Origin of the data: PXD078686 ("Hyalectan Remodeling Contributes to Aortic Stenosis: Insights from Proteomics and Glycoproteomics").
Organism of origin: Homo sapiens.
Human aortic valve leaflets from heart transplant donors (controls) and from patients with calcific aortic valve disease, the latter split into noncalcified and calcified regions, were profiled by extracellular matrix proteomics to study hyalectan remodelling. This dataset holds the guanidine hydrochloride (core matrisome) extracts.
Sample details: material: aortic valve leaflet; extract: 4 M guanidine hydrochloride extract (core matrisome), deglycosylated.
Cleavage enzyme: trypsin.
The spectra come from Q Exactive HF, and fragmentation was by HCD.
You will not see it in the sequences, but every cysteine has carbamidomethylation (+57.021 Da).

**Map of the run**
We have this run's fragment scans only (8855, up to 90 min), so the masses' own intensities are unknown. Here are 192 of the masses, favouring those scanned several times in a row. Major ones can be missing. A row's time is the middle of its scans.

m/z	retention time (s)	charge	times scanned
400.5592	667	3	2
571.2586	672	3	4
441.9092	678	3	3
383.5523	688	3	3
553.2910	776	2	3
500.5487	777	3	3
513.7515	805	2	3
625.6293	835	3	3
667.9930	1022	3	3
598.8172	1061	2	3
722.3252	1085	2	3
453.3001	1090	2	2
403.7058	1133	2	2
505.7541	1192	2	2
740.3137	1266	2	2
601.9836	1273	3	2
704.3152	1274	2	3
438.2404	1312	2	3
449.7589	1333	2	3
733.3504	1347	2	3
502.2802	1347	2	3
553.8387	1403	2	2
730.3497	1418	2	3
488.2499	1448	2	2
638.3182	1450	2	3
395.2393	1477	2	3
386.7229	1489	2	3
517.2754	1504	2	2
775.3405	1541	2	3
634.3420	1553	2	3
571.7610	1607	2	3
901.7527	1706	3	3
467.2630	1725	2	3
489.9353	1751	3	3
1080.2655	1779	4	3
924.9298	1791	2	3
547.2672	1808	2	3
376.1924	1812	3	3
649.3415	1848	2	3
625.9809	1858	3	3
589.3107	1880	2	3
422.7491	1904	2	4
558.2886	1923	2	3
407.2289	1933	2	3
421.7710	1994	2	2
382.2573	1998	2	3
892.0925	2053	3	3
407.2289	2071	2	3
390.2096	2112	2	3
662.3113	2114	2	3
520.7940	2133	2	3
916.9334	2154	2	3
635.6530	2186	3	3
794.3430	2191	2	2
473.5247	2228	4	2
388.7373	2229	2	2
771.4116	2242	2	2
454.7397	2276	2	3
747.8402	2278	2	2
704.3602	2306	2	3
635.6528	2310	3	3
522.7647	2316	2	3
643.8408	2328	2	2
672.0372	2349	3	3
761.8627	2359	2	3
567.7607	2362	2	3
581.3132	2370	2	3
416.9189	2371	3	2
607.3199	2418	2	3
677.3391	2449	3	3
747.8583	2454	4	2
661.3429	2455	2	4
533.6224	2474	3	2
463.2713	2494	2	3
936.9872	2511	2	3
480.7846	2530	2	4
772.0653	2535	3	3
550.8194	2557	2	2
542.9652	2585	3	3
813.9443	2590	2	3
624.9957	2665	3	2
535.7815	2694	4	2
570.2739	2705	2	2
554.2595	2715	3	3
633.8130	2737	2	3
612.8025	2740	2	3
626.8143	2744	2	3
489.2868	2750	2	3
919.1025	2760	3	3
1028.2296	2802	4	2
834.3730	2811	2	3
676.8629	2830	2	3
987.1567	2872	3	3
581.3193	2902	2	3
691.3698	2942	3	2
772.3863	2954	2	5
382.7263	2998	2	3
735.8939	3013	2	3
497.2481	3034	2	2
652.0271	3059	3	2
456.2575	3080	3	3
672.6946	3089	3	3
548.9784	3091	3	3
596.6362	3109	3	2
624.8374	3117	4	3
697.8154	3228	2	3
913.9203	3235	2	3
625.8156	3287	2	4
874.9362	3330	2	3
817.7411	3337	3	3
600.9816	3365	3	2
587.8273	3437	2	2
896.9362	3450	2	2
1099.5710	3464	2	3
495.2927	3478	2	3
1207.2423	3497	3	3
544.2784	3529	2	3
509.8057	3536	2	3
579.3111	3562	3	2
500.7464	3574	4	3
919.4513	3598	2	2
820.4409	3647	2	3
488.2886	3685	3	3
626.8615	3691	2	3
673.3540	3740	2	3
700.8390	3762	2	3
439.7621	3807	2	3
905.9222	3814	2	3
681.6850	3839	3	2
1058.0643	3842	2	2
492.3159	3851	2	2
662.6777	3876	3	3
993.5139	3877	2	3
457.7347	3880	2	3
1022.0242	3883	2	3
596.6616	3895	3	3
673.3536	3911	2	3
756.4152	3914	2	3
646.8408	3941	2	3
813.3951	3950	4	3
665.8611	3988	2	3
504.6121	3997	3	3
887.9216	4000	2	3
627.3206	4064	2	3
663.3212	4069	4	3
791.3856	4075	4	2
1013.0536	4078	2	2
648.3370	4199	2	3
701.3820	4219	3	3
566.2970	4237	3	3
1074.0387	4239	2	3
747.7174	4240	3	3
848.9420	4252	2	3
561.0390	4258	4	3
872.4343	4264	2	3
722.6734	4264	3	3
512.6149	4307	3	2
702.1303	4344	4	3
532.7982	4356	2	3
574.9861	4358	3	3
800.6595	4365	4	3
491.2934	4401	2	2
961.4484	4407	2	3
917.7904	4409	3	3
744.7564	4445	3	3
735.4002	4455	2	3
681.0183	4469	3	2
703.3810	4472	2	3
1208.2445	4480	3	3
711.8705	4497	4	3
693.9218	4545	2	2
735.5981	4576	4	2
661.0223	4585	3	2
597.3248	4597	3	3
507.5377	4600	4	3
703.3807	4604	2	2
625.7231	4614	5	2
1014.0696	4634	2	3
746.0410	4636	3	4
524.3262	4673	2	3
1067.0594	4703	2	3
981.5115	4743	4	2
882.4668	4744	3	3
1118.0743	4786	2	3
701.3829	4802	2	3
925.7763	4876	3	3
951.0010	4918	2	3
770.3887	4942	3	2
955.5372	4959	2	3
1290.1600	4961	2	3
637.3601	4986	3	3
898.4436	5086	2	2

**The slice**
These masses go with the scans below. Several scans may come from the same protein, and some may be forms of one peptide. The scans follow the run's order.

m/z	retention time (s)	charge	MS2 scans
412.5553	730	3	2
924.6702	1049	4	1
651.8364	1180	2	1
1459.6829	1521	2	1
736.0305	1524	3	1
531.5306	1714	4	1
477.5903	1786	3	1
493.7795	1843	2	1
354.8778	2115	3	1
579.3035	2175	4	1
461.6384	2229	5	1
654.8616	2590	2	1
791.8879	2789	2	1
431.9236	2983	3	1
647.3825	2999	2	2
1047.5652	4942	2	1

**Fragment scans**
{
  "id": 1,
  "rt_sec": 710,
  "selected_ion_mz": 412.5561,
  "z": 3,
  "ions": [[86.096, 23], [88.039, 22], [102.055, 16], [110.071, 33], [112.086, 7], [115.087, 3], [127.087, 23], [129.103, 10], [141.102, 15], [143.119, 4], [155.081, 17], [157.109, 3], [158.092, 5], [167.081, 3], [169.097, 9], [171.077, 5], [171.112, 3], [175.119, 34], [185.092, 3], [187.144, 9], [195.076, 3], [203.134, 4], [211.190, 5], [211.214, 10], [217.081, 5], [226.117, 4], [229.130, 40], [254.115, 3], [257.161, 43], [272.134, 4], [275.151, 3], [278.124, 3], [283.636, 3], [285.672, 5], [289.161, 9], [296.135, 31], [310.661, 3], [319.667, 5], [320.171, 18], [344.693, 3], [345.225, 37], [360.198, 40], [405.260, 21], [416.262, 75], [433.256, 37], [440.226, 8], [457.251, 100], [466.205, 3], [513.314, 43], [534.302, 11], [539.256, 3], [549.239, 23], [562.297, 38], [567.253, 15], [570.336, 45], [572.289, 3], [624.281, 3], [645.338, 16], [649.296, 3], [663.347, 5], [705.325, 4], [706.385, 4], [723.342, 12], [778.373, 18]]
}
Call: unknown
A peptide near this m/z would explain some peaks: RYIETDPANR (3+), giving y1+ 175.119, y2+ 289.161, b2+ 320.171, y3+ 360.198, b3+ 433.256, y4+ 457.251, b4+ 562.297, b5+ 663.347, b6+ 778.373

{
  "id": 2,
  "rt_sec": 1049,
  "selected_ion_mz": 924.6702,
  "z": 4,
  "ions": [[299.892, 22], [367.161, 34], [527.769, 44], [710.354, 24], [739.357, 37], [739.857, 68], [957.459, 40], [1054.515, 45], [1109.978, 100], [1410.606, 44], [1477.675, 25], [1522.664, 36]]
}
Call: VGDRGPAGPP(ox)GGP(ox)GDKGDP(ox)GEDGQPGPDGPP(ox)GPAGTTGQR (outside chance)
From: Collagen alpha-2(V) chain (COL5A2, P05997), if the peptide is right
Interpreted peaks:
* 367.161 = int. PGPD
* 527.769 = y11++
* 710.354 = b8+
* 739.357 = y16++
* 957.459 = y10+
* 1054.515 = y11+
* 1109.978 = b24++
* 1477.675 = y16+

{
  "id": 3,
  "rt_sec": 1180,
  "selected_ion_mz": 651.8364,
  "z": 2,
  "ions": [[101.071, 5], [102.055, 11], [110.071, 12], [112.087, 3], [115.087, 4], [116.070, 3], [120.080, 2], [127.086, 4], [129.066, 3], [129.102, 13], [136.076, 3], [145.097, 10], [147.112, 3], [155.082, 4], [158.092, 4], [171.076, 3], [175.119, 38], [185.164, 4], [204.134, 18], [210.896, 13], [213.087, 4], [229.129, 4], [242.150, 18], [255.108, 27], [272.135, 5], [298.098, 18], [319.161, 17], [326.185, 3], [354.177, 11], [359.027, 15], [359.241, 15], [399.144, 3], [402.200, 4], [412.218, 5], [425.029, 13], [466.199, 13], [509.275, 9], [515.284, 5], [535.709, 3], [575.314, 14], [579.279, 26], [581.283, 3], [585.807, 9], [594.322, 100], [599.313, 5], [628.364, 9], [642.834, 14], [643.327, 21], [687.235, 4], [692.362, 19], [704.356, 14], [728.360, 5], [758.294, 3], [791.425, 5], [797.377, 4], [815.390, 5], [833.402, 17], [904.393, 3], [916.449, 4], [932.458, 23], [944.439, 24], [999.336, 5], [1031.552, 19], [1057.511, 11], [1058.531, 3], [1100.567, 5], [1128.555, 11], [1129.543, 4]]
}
Call: DRVVEESELAR (secure)
From: Complement component C9 (C9, P02748)
Interpreted peaks:
* 102.055 = Imm-E
* 112.087 = Imm-R-NH3
* 158.092 = y1-NH3+
* 175.119 = y1+
* 229.129 = y2-NH3+
* 255.108 = b2-NH3+
* 272.135 = b2+
* 354.177 = b3-NH3+
* 359.241 = y3+
* 575.314 = y5+
* 585.807 = y10-NH3++
* 594.322 = y10++
* 599.313 = b5+
* 642.834 = precursor-H2O++
* 643.327 = precursor-NH3++
* 704.356 = y6+
* 728.360 = b6+
* 797.377 = b7-H2O+
* 815.390 = b7+
* 833.402 = y7+
* 932.458 = y8+
* 944.439 = b8+
* 1031.552 = y9+
* 1057.511 = b9+
* 1128.555 = b10+

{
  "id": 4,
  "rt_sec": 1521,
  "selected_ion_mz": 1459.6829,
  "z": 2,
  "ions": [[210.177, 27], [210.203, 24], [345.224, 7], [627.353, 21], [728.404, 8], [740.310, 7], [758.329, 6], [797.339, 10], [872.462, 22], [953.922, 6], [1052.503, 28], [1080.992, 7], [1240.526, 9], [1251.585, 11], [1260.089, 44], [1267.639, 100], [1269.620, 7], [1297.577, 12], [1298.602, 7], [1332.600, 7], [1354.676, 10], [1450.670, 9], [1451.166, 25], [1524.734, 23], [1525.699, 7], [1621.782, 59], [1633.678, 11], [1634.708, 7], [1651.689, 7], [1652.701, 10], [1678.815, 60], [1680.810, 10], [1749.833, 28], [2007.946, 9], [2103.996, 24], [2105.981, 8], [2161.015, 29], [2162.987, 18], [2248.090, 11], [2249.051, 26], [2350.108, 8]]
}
Call: GPTGSP(ox)GTSGPP(ox)GSAGPP(ox)GSP(ox)GPQGSTGPQGIR (outside chance)
From: Collagen alpha-2(V) chain (COL5A2, P05997), if the peptide is right
Interpreted peaks:
* 345.224 = y3+
* 627.353 = y6+
* 728.404 = y7+
* 740.310 = b9-H2O+
* 758.329 = b9+
* 797.339 = b10-H2O+
* 872.462 = y9+
* 1052.503 = y23++
* 1240.526 = b15+
* 1251.585 = y28-NH3++
* 1260.089 = y28++
* 1267.639 = y13+
* 1297.577 = b16+
* 1354.676 = y14+
* 1450.670 = precursor-H2O++
* 1451.166 = precursor-NH3++
* 1524.734 = y16+
* 1621.782 = y17+
* 1633.678 = b20-H2O+
* 1651.689 = b20+
* 1652.701 = b20+ 13C
* 1678.815 = y18+
* 1749.833 = y19+
* 2103.996 = y23+
* 2161.015 = y24+
* 2248.090 = y25+

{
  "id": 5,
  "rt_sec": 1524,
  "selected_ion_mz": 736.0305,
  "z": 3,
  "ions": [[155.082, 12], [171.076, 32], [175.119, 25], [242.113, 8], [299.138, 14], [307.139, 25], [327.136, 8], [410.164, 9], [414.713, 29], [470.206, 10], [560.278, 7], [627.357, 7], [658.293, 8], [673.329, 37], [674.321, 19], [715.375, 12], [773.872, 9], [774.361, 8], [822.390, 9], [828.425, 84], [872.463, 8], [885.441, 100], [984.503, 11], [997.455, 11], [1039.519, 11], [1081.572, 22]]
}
Call: GAP(ox)GKDGEVGPSGPVGP(ox)P(ox)GLAGER (outside chance)
From: Collagen alpha-2(V) chain (COL5A2, P05997), if the peptide is right
Interpreted peaks:
* 155.082 = int. GP
* 171.076 = int. P(ox)G
* 175.119 = y1+
* 242.113 = b3+
* 299.138 = b4+
* 414.713 = y8++
* 715.375 = y7+
* 822.390 = b19-H2O++
* 828.425 = y8+
* 885.441 = y9+
* 984.503 = y10+
* 1039.519 = y22++
* 1081.572 = y11+

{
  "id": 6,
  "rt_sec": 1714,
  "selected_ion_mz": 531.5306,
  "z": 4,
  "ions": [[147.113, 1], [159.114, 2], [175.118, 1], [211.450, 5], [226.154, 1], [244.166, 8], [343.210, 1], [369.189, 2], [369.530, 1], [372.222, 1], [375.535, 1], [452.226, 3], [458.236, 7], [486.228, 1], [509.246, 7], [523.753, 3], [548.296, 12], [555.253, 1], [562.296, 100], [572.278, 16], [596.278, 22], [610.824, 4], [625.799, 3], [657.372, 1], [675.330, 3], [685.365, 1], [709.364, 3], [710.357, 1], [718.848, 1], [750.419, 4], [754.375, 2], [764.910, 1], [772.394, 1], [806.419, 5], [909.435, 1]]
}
Call: VDKDLQSLEDILHQVENK (uncertain)
From: Fibrinogen gamma chain (FGG, P02679), if the peptide is right
Interpreted peaks:
* 147.113 = y1+
* 369.189 = y6-NH3++
* 548.296 = y9++
* 572.278 = b10++
* 685.365 = b12++
* 754.375 = y6+

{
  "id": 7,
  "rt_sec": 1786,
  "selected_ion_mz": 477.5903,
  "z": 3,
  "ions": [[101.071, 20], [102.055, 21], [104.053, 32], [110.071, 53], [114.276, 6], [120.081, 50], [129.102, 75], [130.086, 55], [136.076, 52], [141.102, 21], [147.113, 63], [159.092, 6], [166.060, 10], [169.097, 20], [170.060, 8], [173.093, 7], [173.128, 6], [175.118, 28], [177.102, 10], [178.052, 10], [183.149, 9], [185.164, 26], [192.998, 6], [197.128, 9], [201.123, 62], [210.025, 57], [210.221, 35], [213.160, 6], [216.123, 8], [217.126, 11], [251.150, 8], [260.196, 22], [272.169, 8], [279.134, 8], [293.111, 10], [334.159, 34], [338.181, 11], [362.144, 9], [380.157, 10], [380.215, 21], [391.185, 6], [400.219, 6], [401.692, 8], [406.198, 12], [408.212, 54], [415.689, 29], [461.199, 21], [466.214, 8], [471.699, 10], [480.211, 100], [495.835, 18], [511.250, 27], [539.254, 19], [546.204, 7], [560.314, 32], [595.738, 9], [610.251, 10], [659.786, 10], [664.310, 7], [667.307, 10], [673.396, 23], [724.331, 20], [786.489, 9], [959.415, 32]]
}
Call: RNHMQYEIVIK (secure)
From: Inter-alpha-trypsin inhibitor heavy chain H1 (ITIH1, P19827)
Interpreted peaks:
* 101.071 = Imm-Q
* 102.055 = Imm-E
* 104.053 = Imm-M
* 110.071 = Imm-H
* 129.102 = y1-H2O+
* 130.086 = y1-NH3+
* 136.076 = Imm-Y
* 147.113 = y1+
* 185.164 = int. IV-CO
* 213.160 = int. IV
* 260.196 = y2+
* 293.111 = int. YE
* 334.159 = b5++
* 380.215 = a3+
* 391.185 = b3-NH3+
* 406.198 = int. YEI
* 408.212 = b3+
* 415.689 = b6++
* 471.699 = b7-NH3++
* 480.211 = b7++
* 539.254 = b4+
* 667.307 = b5+
* 959.415 = b7+

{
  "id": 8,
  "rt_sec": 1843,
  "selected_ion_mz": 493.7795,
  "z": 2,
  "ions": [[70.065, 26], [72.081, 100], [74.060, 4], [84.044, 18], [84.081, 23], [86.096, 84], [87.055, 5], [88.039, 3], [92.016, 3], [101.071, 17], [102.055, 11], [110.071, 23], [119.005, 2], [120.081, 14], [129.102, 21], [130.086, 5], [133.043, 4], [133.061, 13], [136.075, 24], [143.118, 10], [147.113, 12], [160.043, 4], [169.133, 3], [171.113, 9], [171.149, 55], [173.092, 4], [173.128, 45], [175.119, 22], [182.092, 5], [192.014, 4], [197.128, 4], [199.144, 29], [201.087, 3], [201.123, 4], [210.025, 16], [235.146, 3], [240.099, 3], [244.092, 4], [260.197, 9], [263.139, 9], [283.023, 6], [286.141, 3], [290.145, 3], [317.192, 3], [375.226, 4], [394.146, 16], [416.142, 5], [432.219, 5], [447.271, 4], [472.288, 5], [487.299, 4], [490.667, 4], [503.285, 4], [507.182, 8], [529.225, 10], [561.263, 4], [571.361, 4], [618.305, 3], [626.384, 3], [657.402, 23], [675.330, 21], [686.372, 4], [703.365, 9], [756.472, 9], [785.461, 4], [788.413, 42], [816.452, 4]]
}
Call: VVLGDQDLK (secure)
From: Factor VII-activating protease (HABP2, Q14520)
Interpreted peaks:
* 72.081 = Imm-V
* 84.044 = Imm-Q-NH3
* 84.081 = Imm-K-NH3
* 86.096 = Imm-L/I
* 88.039 = Imm-D
* 101.071 = Imm-Q
* 129.102 = y1-H2O+
* 130.086 = y1-NH3+
* 143.118 = int. LG-CO
* 147.113 = y1+
* 171.113 = int. LG
* 171.149 = a2+
* 199.144 = b2+
* 244.092 = int. DQ
* 260.197 = y2+
* 286.141 = int. LGD
* 375.226 = y3+
* 416.142 = int. GDQD
* 503.285 = y4+
* 618.305 = y5+
* 675.330 = y6+
* 788.413 = y7+

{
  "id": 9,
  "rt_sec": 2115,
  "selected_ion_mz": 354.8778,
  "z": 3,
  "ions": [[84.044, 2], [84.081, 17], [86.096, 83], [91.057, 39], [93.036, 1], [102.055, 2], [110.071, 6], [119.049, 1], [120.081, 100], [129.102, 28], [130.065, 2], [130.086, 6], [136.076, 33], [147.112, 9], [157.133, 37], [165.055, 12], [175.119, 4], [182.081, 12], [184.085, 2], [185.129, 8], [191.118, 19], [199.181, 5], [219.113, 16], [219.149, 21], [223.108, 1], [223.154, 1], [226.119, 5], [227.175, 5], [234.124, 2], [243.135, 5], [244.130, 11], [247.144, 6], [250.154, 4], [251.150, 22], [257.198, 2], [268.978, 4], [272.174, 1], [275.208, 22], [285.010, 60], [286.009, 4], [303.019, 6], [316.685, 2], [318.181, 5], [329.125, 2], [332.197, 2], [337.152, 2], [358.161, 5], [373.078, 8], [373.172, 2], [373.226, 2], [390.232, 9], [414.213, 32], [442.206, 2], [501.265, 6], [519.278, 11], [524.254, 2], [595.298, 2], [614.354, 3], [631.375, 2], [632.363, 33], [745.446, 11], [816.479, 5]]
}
Call: FAVLDLEKK (probable)
From: Myomesin-3 (MYOM3, Q5VTT5)
Interpreted peaks:
* 84.044 = Imm-E-H2O
* 84.081 = Imm-K-NH3
* 86.096 = Imm-L/I
* 102.055 = Imm-E
* 120.081 = Imm-F
* 129.102 = y1-H2O+
* 130.086 = y1-NH3+
* 147.112 = y1+
* 191.118 = a2+
* 219.113 = b2+
* 243.135 = int. LE
* 257.198 = y2-H2O+
* 275.208 = y2+
* 316.685 = y5++
* 318.181 = b3+
* 358.161 = int. DLE
* 373.226 = y6++
* 614.354 = y5-H2O+
* 632.363 = y5+
* 745.446 = y6+

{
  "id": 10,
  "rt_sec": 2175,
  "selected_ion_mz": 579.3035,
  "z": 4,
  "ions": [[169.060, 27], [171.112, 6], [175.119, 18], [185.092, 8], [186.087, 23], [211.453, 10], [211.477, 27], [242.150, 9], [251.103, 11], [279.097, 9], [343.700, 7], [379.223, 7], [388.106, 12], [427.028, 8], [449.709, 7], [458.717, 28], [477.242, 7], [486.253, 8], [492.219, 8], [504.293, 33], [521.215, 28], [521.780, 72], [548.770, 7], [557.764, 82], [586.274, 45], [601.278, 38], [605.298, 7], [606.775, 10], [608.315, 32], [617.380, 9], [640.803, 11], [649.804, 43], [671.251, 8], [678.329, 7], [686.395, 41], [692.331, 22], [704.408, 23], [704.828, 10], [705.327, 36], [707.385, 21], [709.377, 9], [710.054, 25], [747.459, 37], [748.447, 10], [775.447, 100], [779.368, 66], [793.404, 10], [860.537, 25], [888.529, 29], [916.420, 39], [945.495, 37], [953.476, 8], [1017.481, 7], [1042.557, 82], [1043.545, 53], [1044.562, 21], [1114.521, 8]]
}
Call: RTFVLSALQPSPTHSSSNTQR (secure)
From: Inter-alpha-trypsin inhibitor heavy chain H1 (ITIH1, P19827)
Interpreted peaks:
* 175.119 = y1+
* 185.092 = int. PS
* 242.150 = int. LQ
* 343.700 = b6-H2O++
* 379.223 = b7-H2O++
* 449.709 = y8-H2O++
* 458.717 = y8++
* 504.293 = b4+
* 557.764 = y10++
* 601.278 = y11++
* 605.298 = y5+
* 617.380 = b5+
* 640.803 = y12-H2O++
* 649.804 = y12++
* 686.395 = b6-H2O+
* 692.331 = y6+
* 704.408 = b6+
* 704.828 = y13-H2O++
* 705.327 = y13-NH3++
* 775.447 = b7+
* 779.368 = y7+
* 860.537 = a8+
* 888.529 = b8+
* 916.420 = y8+
* 1017.481 = y9+
* 1114.521 = y10+

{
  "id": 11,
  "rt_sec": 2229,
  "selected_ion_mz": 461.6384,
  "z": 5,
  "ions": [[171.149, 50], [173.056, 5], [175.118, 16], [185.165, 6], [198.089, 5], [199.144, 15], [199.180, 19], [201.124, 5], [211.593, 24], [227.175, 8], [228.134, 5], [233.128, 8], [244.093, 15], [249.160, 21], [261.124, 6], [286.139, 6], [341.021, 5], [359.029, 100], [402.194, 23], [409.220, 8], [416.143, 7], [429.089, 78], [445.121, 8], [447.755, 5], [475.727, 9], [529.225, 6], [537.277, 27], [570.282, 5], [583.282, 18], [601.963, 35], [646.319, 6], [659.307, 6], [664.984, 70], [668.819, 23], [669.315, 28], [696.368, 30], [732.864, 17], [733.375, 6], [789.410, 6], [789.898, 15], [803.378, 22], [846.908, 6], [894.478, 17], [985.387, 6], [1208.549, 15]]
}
Call: VVLGDQDLKKEEFHEQSFR (secure)
From: Factor VII-activating protease (HABP2, Q14520)
Interpreted peaks:
* 171.149 = a2+
* 175.118 = y1+
* 199.144 = b2+
* 286.139 = int. LGD
* 402.194 = y6++
* 409.220 = y3+
* 416.143 = int. GDQD
* 475.727 = y7++
* 537.277 = y4+
* 664.984 = y16+++
* 668.819 = y10++
* 732.864 = y11++
* 789.410 = y12++
* 803.378 = y6+
* 846.908 = y13++
* 1208.549 = y9+

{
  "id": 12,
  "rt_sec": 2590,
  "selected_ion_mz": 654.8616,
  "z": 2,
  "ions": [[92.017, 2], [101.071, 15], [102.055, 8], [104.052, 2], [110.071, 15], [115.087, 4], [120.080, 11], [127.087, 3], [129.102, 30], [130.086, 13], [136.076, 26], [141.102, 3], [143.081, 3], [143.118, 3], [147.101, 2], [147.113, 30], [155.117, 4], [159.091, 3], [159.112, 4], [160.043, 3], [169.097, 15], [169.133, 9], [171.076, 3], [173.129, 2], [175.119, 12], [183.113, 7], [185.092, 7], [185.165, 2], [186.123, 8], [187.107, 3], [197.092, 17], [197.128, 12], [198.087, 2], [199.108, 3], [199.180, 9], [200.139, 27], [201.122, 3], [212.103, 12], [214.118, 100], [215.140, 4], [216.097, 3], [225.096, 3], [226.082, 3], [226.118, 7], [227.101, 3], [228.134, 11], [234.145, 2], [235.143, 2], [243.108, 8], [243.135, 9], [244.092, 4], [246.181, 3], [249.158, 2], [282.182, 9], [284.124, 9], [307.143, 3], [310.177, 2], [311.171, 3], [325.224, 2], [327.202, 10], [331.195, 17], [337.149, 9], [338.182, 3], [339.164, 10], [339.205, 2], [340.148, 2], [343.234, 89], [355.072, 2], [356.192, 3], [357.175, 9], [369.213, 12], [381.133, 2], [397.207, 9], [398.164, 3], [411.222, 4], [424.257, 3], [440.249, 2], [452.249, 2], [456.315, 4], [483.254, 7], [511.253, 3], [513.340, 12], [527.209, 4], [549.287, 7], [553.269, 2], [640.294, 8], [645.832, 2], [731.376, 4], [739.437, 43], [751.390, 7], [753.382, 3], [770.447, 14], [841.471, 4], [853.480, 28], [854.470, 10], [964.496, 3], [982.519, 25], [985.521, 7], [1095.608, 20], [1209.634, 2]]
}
Call: NIVQDLPPTPSK (secure)
From: Dynein axonemal heavy chain 10 (DNAH10, Q8IVF4)
Interpreted peaks:
* 101.071 = Imm-Q
* 129.102 = y1-H2O+
* 130.086 = y1-NH3+
* 147.113 = y1+
* 200.139 = a2+
* 228.134 = b2+
* 234.145 = y2+
* 310.177 = b3-NH3+
* 327.202 = b3+
* 331.195 = y3+
* 357.175 = int. QDL
* 483.254 = y9-NH3++
* 553.269 = b5-NH3+
* 739.437 = y7+
* 854.470 = y8+
* 964.496 = y9-H2O+
* 982.519 = y9+

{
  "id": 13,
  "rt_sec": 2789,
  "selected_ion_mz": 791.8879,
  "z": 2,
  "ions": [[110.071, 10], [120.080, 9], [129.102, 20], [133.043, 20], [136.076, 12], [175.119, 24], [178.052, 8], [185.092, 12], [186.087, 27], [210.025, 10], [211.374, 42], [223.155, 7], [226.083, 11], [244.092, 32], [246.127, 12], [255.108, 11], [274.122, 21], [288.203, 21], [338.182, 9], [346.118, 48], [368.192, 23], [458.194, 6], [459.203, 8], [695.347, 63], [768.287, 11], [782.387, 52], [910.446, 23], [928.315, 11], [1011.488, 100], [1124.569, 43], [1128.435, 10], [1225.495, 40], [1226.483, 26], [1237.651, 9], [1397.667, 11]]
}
Call: GQCLITQSPPYYR (secure)
From: Factor VII-activating protease (HABP2, Q14520)
Interpreted peaks:
* 133.043 = Imm-C(cam)
* 136.076 = Imm-Y
* 175.119 = y1+
* 185.092 = int. SP
* 186.087 = b2+
* 246.127 = int. CL-CO
* 274.122 = int. CL
* 338.182 = y2+
* 346.118 = b3+
* 459.203 = b4+
* 695.347 = y5+
* 782.387 = y6+
* 910.446 = y7+
* 1011.488 = y8+
* 1124.569 = y9+
* 1237.651 = y10+
* 1397.667 = y11+

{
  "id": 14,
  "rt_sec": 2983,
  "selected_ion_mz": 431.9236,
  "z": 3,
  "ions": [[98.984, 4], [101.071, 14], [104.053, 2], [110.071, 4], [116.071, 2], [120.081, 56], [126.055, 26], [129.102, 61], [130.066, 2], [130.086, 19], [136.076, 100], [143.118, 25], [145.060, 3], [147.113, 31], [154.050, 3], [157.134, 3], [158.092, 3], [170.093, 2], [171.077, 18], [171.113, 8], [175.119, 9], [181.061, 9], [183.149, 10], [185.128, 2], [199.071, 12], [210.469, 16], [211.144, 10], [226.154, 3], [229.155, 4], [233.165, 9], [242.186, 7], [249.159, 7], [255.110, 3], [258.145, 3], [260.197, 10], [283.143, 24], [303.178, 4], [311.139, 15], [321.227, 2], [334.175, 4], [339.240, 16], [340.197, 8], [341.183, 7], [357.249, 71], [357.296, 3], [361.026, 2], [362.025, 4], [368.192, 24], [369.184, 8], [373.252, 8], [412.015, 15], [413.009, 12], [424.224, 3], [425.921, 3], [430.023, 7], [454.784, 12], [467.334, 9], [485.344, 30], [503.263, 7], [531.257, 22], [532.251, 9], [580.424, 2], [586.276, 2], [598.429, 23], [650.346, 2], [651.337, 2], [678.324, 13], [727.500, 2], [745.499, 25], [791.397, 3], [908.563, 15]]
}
Call: QSGLYFIKPLK (secure)
From: Fibrinogen gamma chain (FGG, P02679)
Interpreted peaks:
* 101.071 = a1+
* 120.081 = Imm-F
* 129.102 = y1-H2O+
* 130.086 = y1-NH3+
* 136.076 = Imm-Y
* 143.118 = int. GL-CO
* 145.060 = int. SG
* 147.113 = y1+
* 171.113 = int. GL
* 183.149 = int. PL-CO
* 199.071 = b2-NH3+
* 211.144 = int. PL
* 226.154 = int. KP
* 242.186 = y2-H2O+
* 255.110 = b3-H2O+
* 258.145 = int. SGL
* 260.197 = y2+
* 283.143 = int. YF-CO
* 311.139 = int. YF
* 334.175 = int. GLY
* 339.240 = y3-H2O+
* 357.249 = y3+
* 368.192 = b4-H2O+
* 373.252 = y6++
* 424.224 = int. LYF
* 425.921 = precursor-H2O+++
* 454.784 = y7++
* 467.334 = y4-H2O+
* 485.344 = y4+
* 531.257 = b5-H2O+
* 598.429 = y5+
* 678.324 = b6-H2O+
* 745.499 = y6+
* 908.563 = y7+

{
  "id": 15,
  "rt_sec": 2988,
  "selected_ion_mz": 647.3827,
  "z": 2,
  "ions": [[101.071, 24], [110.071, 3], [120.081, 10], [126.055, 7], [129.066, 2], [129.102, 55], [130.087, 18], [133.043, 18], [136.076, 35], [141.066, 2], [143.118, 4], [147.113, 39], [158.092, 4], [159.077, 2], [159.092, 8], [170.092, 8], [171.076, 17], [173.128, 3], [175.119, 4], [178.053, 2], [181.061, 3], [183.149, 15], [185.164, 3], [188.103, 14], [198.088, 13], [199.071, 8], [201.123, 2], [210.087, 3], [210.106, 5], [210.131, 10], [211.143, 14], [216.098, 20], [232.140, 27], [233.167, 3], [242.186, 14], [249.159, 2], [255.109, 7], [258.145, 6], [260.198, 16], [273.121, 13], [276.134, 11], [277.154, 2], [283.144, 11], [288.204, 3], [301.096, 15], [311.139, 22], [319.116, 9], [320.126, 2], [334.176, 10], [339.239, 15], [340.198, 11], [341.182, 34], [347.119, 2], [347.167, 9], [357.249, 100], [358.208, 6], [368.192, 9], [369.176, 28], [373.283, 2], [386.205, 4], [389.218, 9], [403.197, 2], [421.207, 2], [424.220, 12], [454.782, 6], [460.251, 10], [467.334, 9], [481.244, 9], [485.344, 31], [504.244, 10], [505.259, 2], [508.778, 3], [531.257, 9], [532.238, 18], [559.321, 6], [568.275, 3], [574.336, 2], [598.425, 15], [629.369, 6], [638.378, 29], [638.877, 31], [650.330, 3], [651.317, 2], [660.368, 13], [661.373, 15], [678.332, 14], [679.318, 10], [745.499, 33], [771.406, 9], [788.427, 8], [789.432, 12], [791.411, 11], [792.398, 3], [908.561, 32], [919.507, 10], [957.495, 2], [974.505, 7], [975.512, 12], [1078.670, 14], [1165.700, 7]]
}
The same neutral mass as scan 14, in a different charge state and at about the same time. Recurring here: scan 14's y1+, y2+, y3+, y4+, y5+, y6+, y7+ and y7++.
Call: QSGLYFIKPLK (secure)
From: Fibrinogen gamma chain (FGG, P02679)
Interpreted peaks:
* 101.071 = a1+
* 120.081 = Imm-F
* 129.102 = y1-H2O+
* 130.087 = y1-NH3+
* 136.076 = Imm-Y
* 147.113 = y1+
* 183.149 = int. PL-CO
* 188.103 = a2+
* 198.088 = b2-H2O+
* 199.071 = b2-NH3+
* 211.143 = int. PL
* 216.098 = b2+
* 242.186 = y2-H2O+
* 249.159 = int. LY-CO
* 255.109 = b3-H2O+
* 258.145 = int. SGL
* 260.198 = y2+
* 273.121 = b3+
* 277.154 = int. LY
* 283.144 = int. YF-CO
* 311.139 = int. YF
* 334.176 = int. GLY
* 339.239 = y3-H2O+
* 357.249 = y3+
* 358.208 = a4+
* 368.192 = b4-H2O+
* 369.176 = b4-NH3+
* 386.205 = b4+
* 421.207 = int. SGLY
* 424.220 = int. LYF
* 454.782 = y7++
* 460.251 = b8-H2O++
* 467.334 = y4-H2O+
* 481.244 = int. GLYF
* 485.344 = y4+
* 508.778 = b9-H2O++
* 531.257 = b5-H2O+
* 532.238 = b5-NH3+
* 574.336 = b10++
* 598.425 = y5+
* 638.378 = precursor-H2O++
* 638.877 = precursor-NH3++
* 678.332 = b6-H2O+
* 679.318 = b6-NH3+
* 745.499 = y6+
* 791.411 = b7-H2O+
* 792.398 = b7-NH3+
* 908.561 = y7+
* 919.507 = b8-H2O+
* 1078.670 = y9+
* 1165.700 = y10+
Apparently also in the isolation window: GTCWQTVIDGR (2+), giving b2+ 159.077, y1+ 175.119, y2+ 232.140, y3+ 347.167, y5+ 559.321, y6+ 660.368, y7+ 788.427, y8+ 974.505

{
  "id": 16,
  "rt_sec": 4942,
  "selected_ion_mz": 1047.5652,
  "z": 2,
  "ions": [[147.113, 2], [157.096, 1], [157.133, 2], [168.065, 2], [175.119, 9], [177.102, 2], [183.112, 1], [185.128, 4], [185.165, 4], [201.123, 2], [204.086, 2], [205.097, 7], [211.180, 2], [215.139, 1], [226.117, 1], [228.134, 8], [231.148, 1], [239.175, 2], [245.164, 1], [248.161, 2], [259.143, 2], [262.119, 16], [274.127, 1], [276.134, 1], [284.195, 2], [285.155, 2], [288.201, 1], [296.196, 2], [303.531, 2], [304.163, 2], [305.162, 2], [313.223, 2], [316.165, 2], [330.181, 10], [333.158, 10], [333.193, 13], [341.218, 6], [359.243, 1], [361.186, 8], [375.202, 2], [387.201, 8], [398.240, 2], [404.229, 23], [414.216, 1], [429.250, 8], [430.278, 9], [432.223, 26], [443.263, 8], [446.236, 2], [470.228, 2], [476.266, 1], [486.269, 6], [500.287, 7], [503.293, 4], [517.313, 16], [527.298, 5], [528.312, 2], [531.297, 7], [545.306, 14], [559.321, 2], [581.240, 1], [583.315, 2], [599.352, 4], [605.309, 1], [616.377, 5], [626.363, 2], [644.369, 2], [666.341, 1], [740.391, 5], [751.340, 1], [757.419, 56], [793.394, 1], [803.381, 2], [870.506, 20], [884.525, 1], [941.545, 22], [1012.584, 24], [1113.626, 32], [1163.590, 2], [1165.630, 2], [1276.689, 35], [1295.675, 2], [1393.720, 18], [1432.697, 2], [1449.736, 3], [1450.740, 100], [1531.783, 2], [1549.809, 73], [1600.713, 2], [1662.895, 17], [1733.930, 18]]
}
Call: GFGVAIVGNYTAALPTEAALR at M+3 (uncertain); else GFGVAIVGN(deam)YTAALPTEAALR at M+2 (uncertain)
Deamidation and a 13C precursor both add about 1 Da.
From: N-acetylmuramoyl-L-alanine amidase (PGLYRP2, Q96PD5)
Interpreted peaks for the first candidate:
* 175.119 = y1+
* 177.102 = a2+
* 205.097 = b2+
* 228.134 = int. GVA
* 262.119 = b3+
* 284.195 = int. VAI
* 288.201 = y2+
* 304.163 = int. FGV
* 333.193 = a4+
* 341.218 = int. GVAI
* 359.243 = y3+
* 361.186 = b4+
* 375.202 = int. FGVA
* 404.229 = a5+
* 414.216 = b5-H2O+
* 430.278 = y4+
* 432.223 = b5+
* 470.228 = int. PTEAA
* 517.313 = a6+
* 527.298 = b6-H2O+
* 545.306 = b6+
* 559.321 = y5+
* 616.377 = a7+
* 626.363 = b7-H2O+
* 644.369 = b7+
* 740.391 = y7-NH3+
* 757.419 = y7+
* 870.506 = y8+
* 941.545 = y9+
* 1012.584 = y10+
* 1113.626 = y11+
* 1276.689 = y12+

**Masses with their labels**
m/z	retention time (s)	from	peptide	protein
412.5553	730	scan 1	no label	-
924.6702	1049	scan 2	VGDRGPAGPP(ox)GGP(ox)GDKGDP(ox)GEDGQPGPDGPP(ox)GPAGTTGQR (only a guess)	COL5A2, if the peptide is right
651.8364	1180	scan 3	DRVVEESELAR	C9
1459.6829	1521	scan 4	GPTGSP(ox)GTSGPP(ox)GSAGPP(ox)GSP(ox)GPQGSTGPQGIR (only a guess)	COL5A2, if the peptide is right
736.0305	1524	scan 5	GAP(ox)GKDGEVGPSGPVGP(ox)P(ox)GLAGER (only a guess)	COL5A2, if the peptide is right
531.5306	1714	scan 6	VDKDLQSLEDILHQVENK (uncertain)	FGG, if the peptide is right
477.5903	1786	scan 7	RNHMQYEIVIK	ITIH1
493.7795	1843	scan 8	VVLGDQDLK	HABP2
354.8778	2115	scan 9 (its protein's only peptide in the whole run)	FAVLDLEKK	MYOM3 (rests on one peptide)
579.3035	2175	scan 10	RTFVLSALQPSPTHSSSNTQR	ITIH1
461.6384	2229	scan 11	VVLGDQDLKKEEFHEQSFR	HABP2
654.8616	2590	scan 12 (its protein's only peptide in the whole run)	NIVQDLPPTPSK	DNAH10 (rests on one peptide)
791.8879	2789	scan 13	GQCLITQSPPYYR	HABP2
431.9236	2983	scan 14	QSGLYFIKPLK	FGG
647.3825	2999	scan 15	QSGLYFIKPLK	FGG
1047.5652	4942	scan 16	GFGVAIVGNYTAALPTEAALR at M+3 (uncertain)	PGLYRP2

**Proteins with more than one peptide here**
- Scans 7 and 10: 2 peptides of Inter-alpha-trypsin inhibitor heavy chain H1 (ITIH1, P19827). These scans cover residues 170-180 and 641-661 of its 911 residues.
- Scans 8, 11 and 13: 3 peptides of Factor VII-activating protease (HABP2, Q14520). These scans cover residues 123-135 and 373-391 of its 560 residues.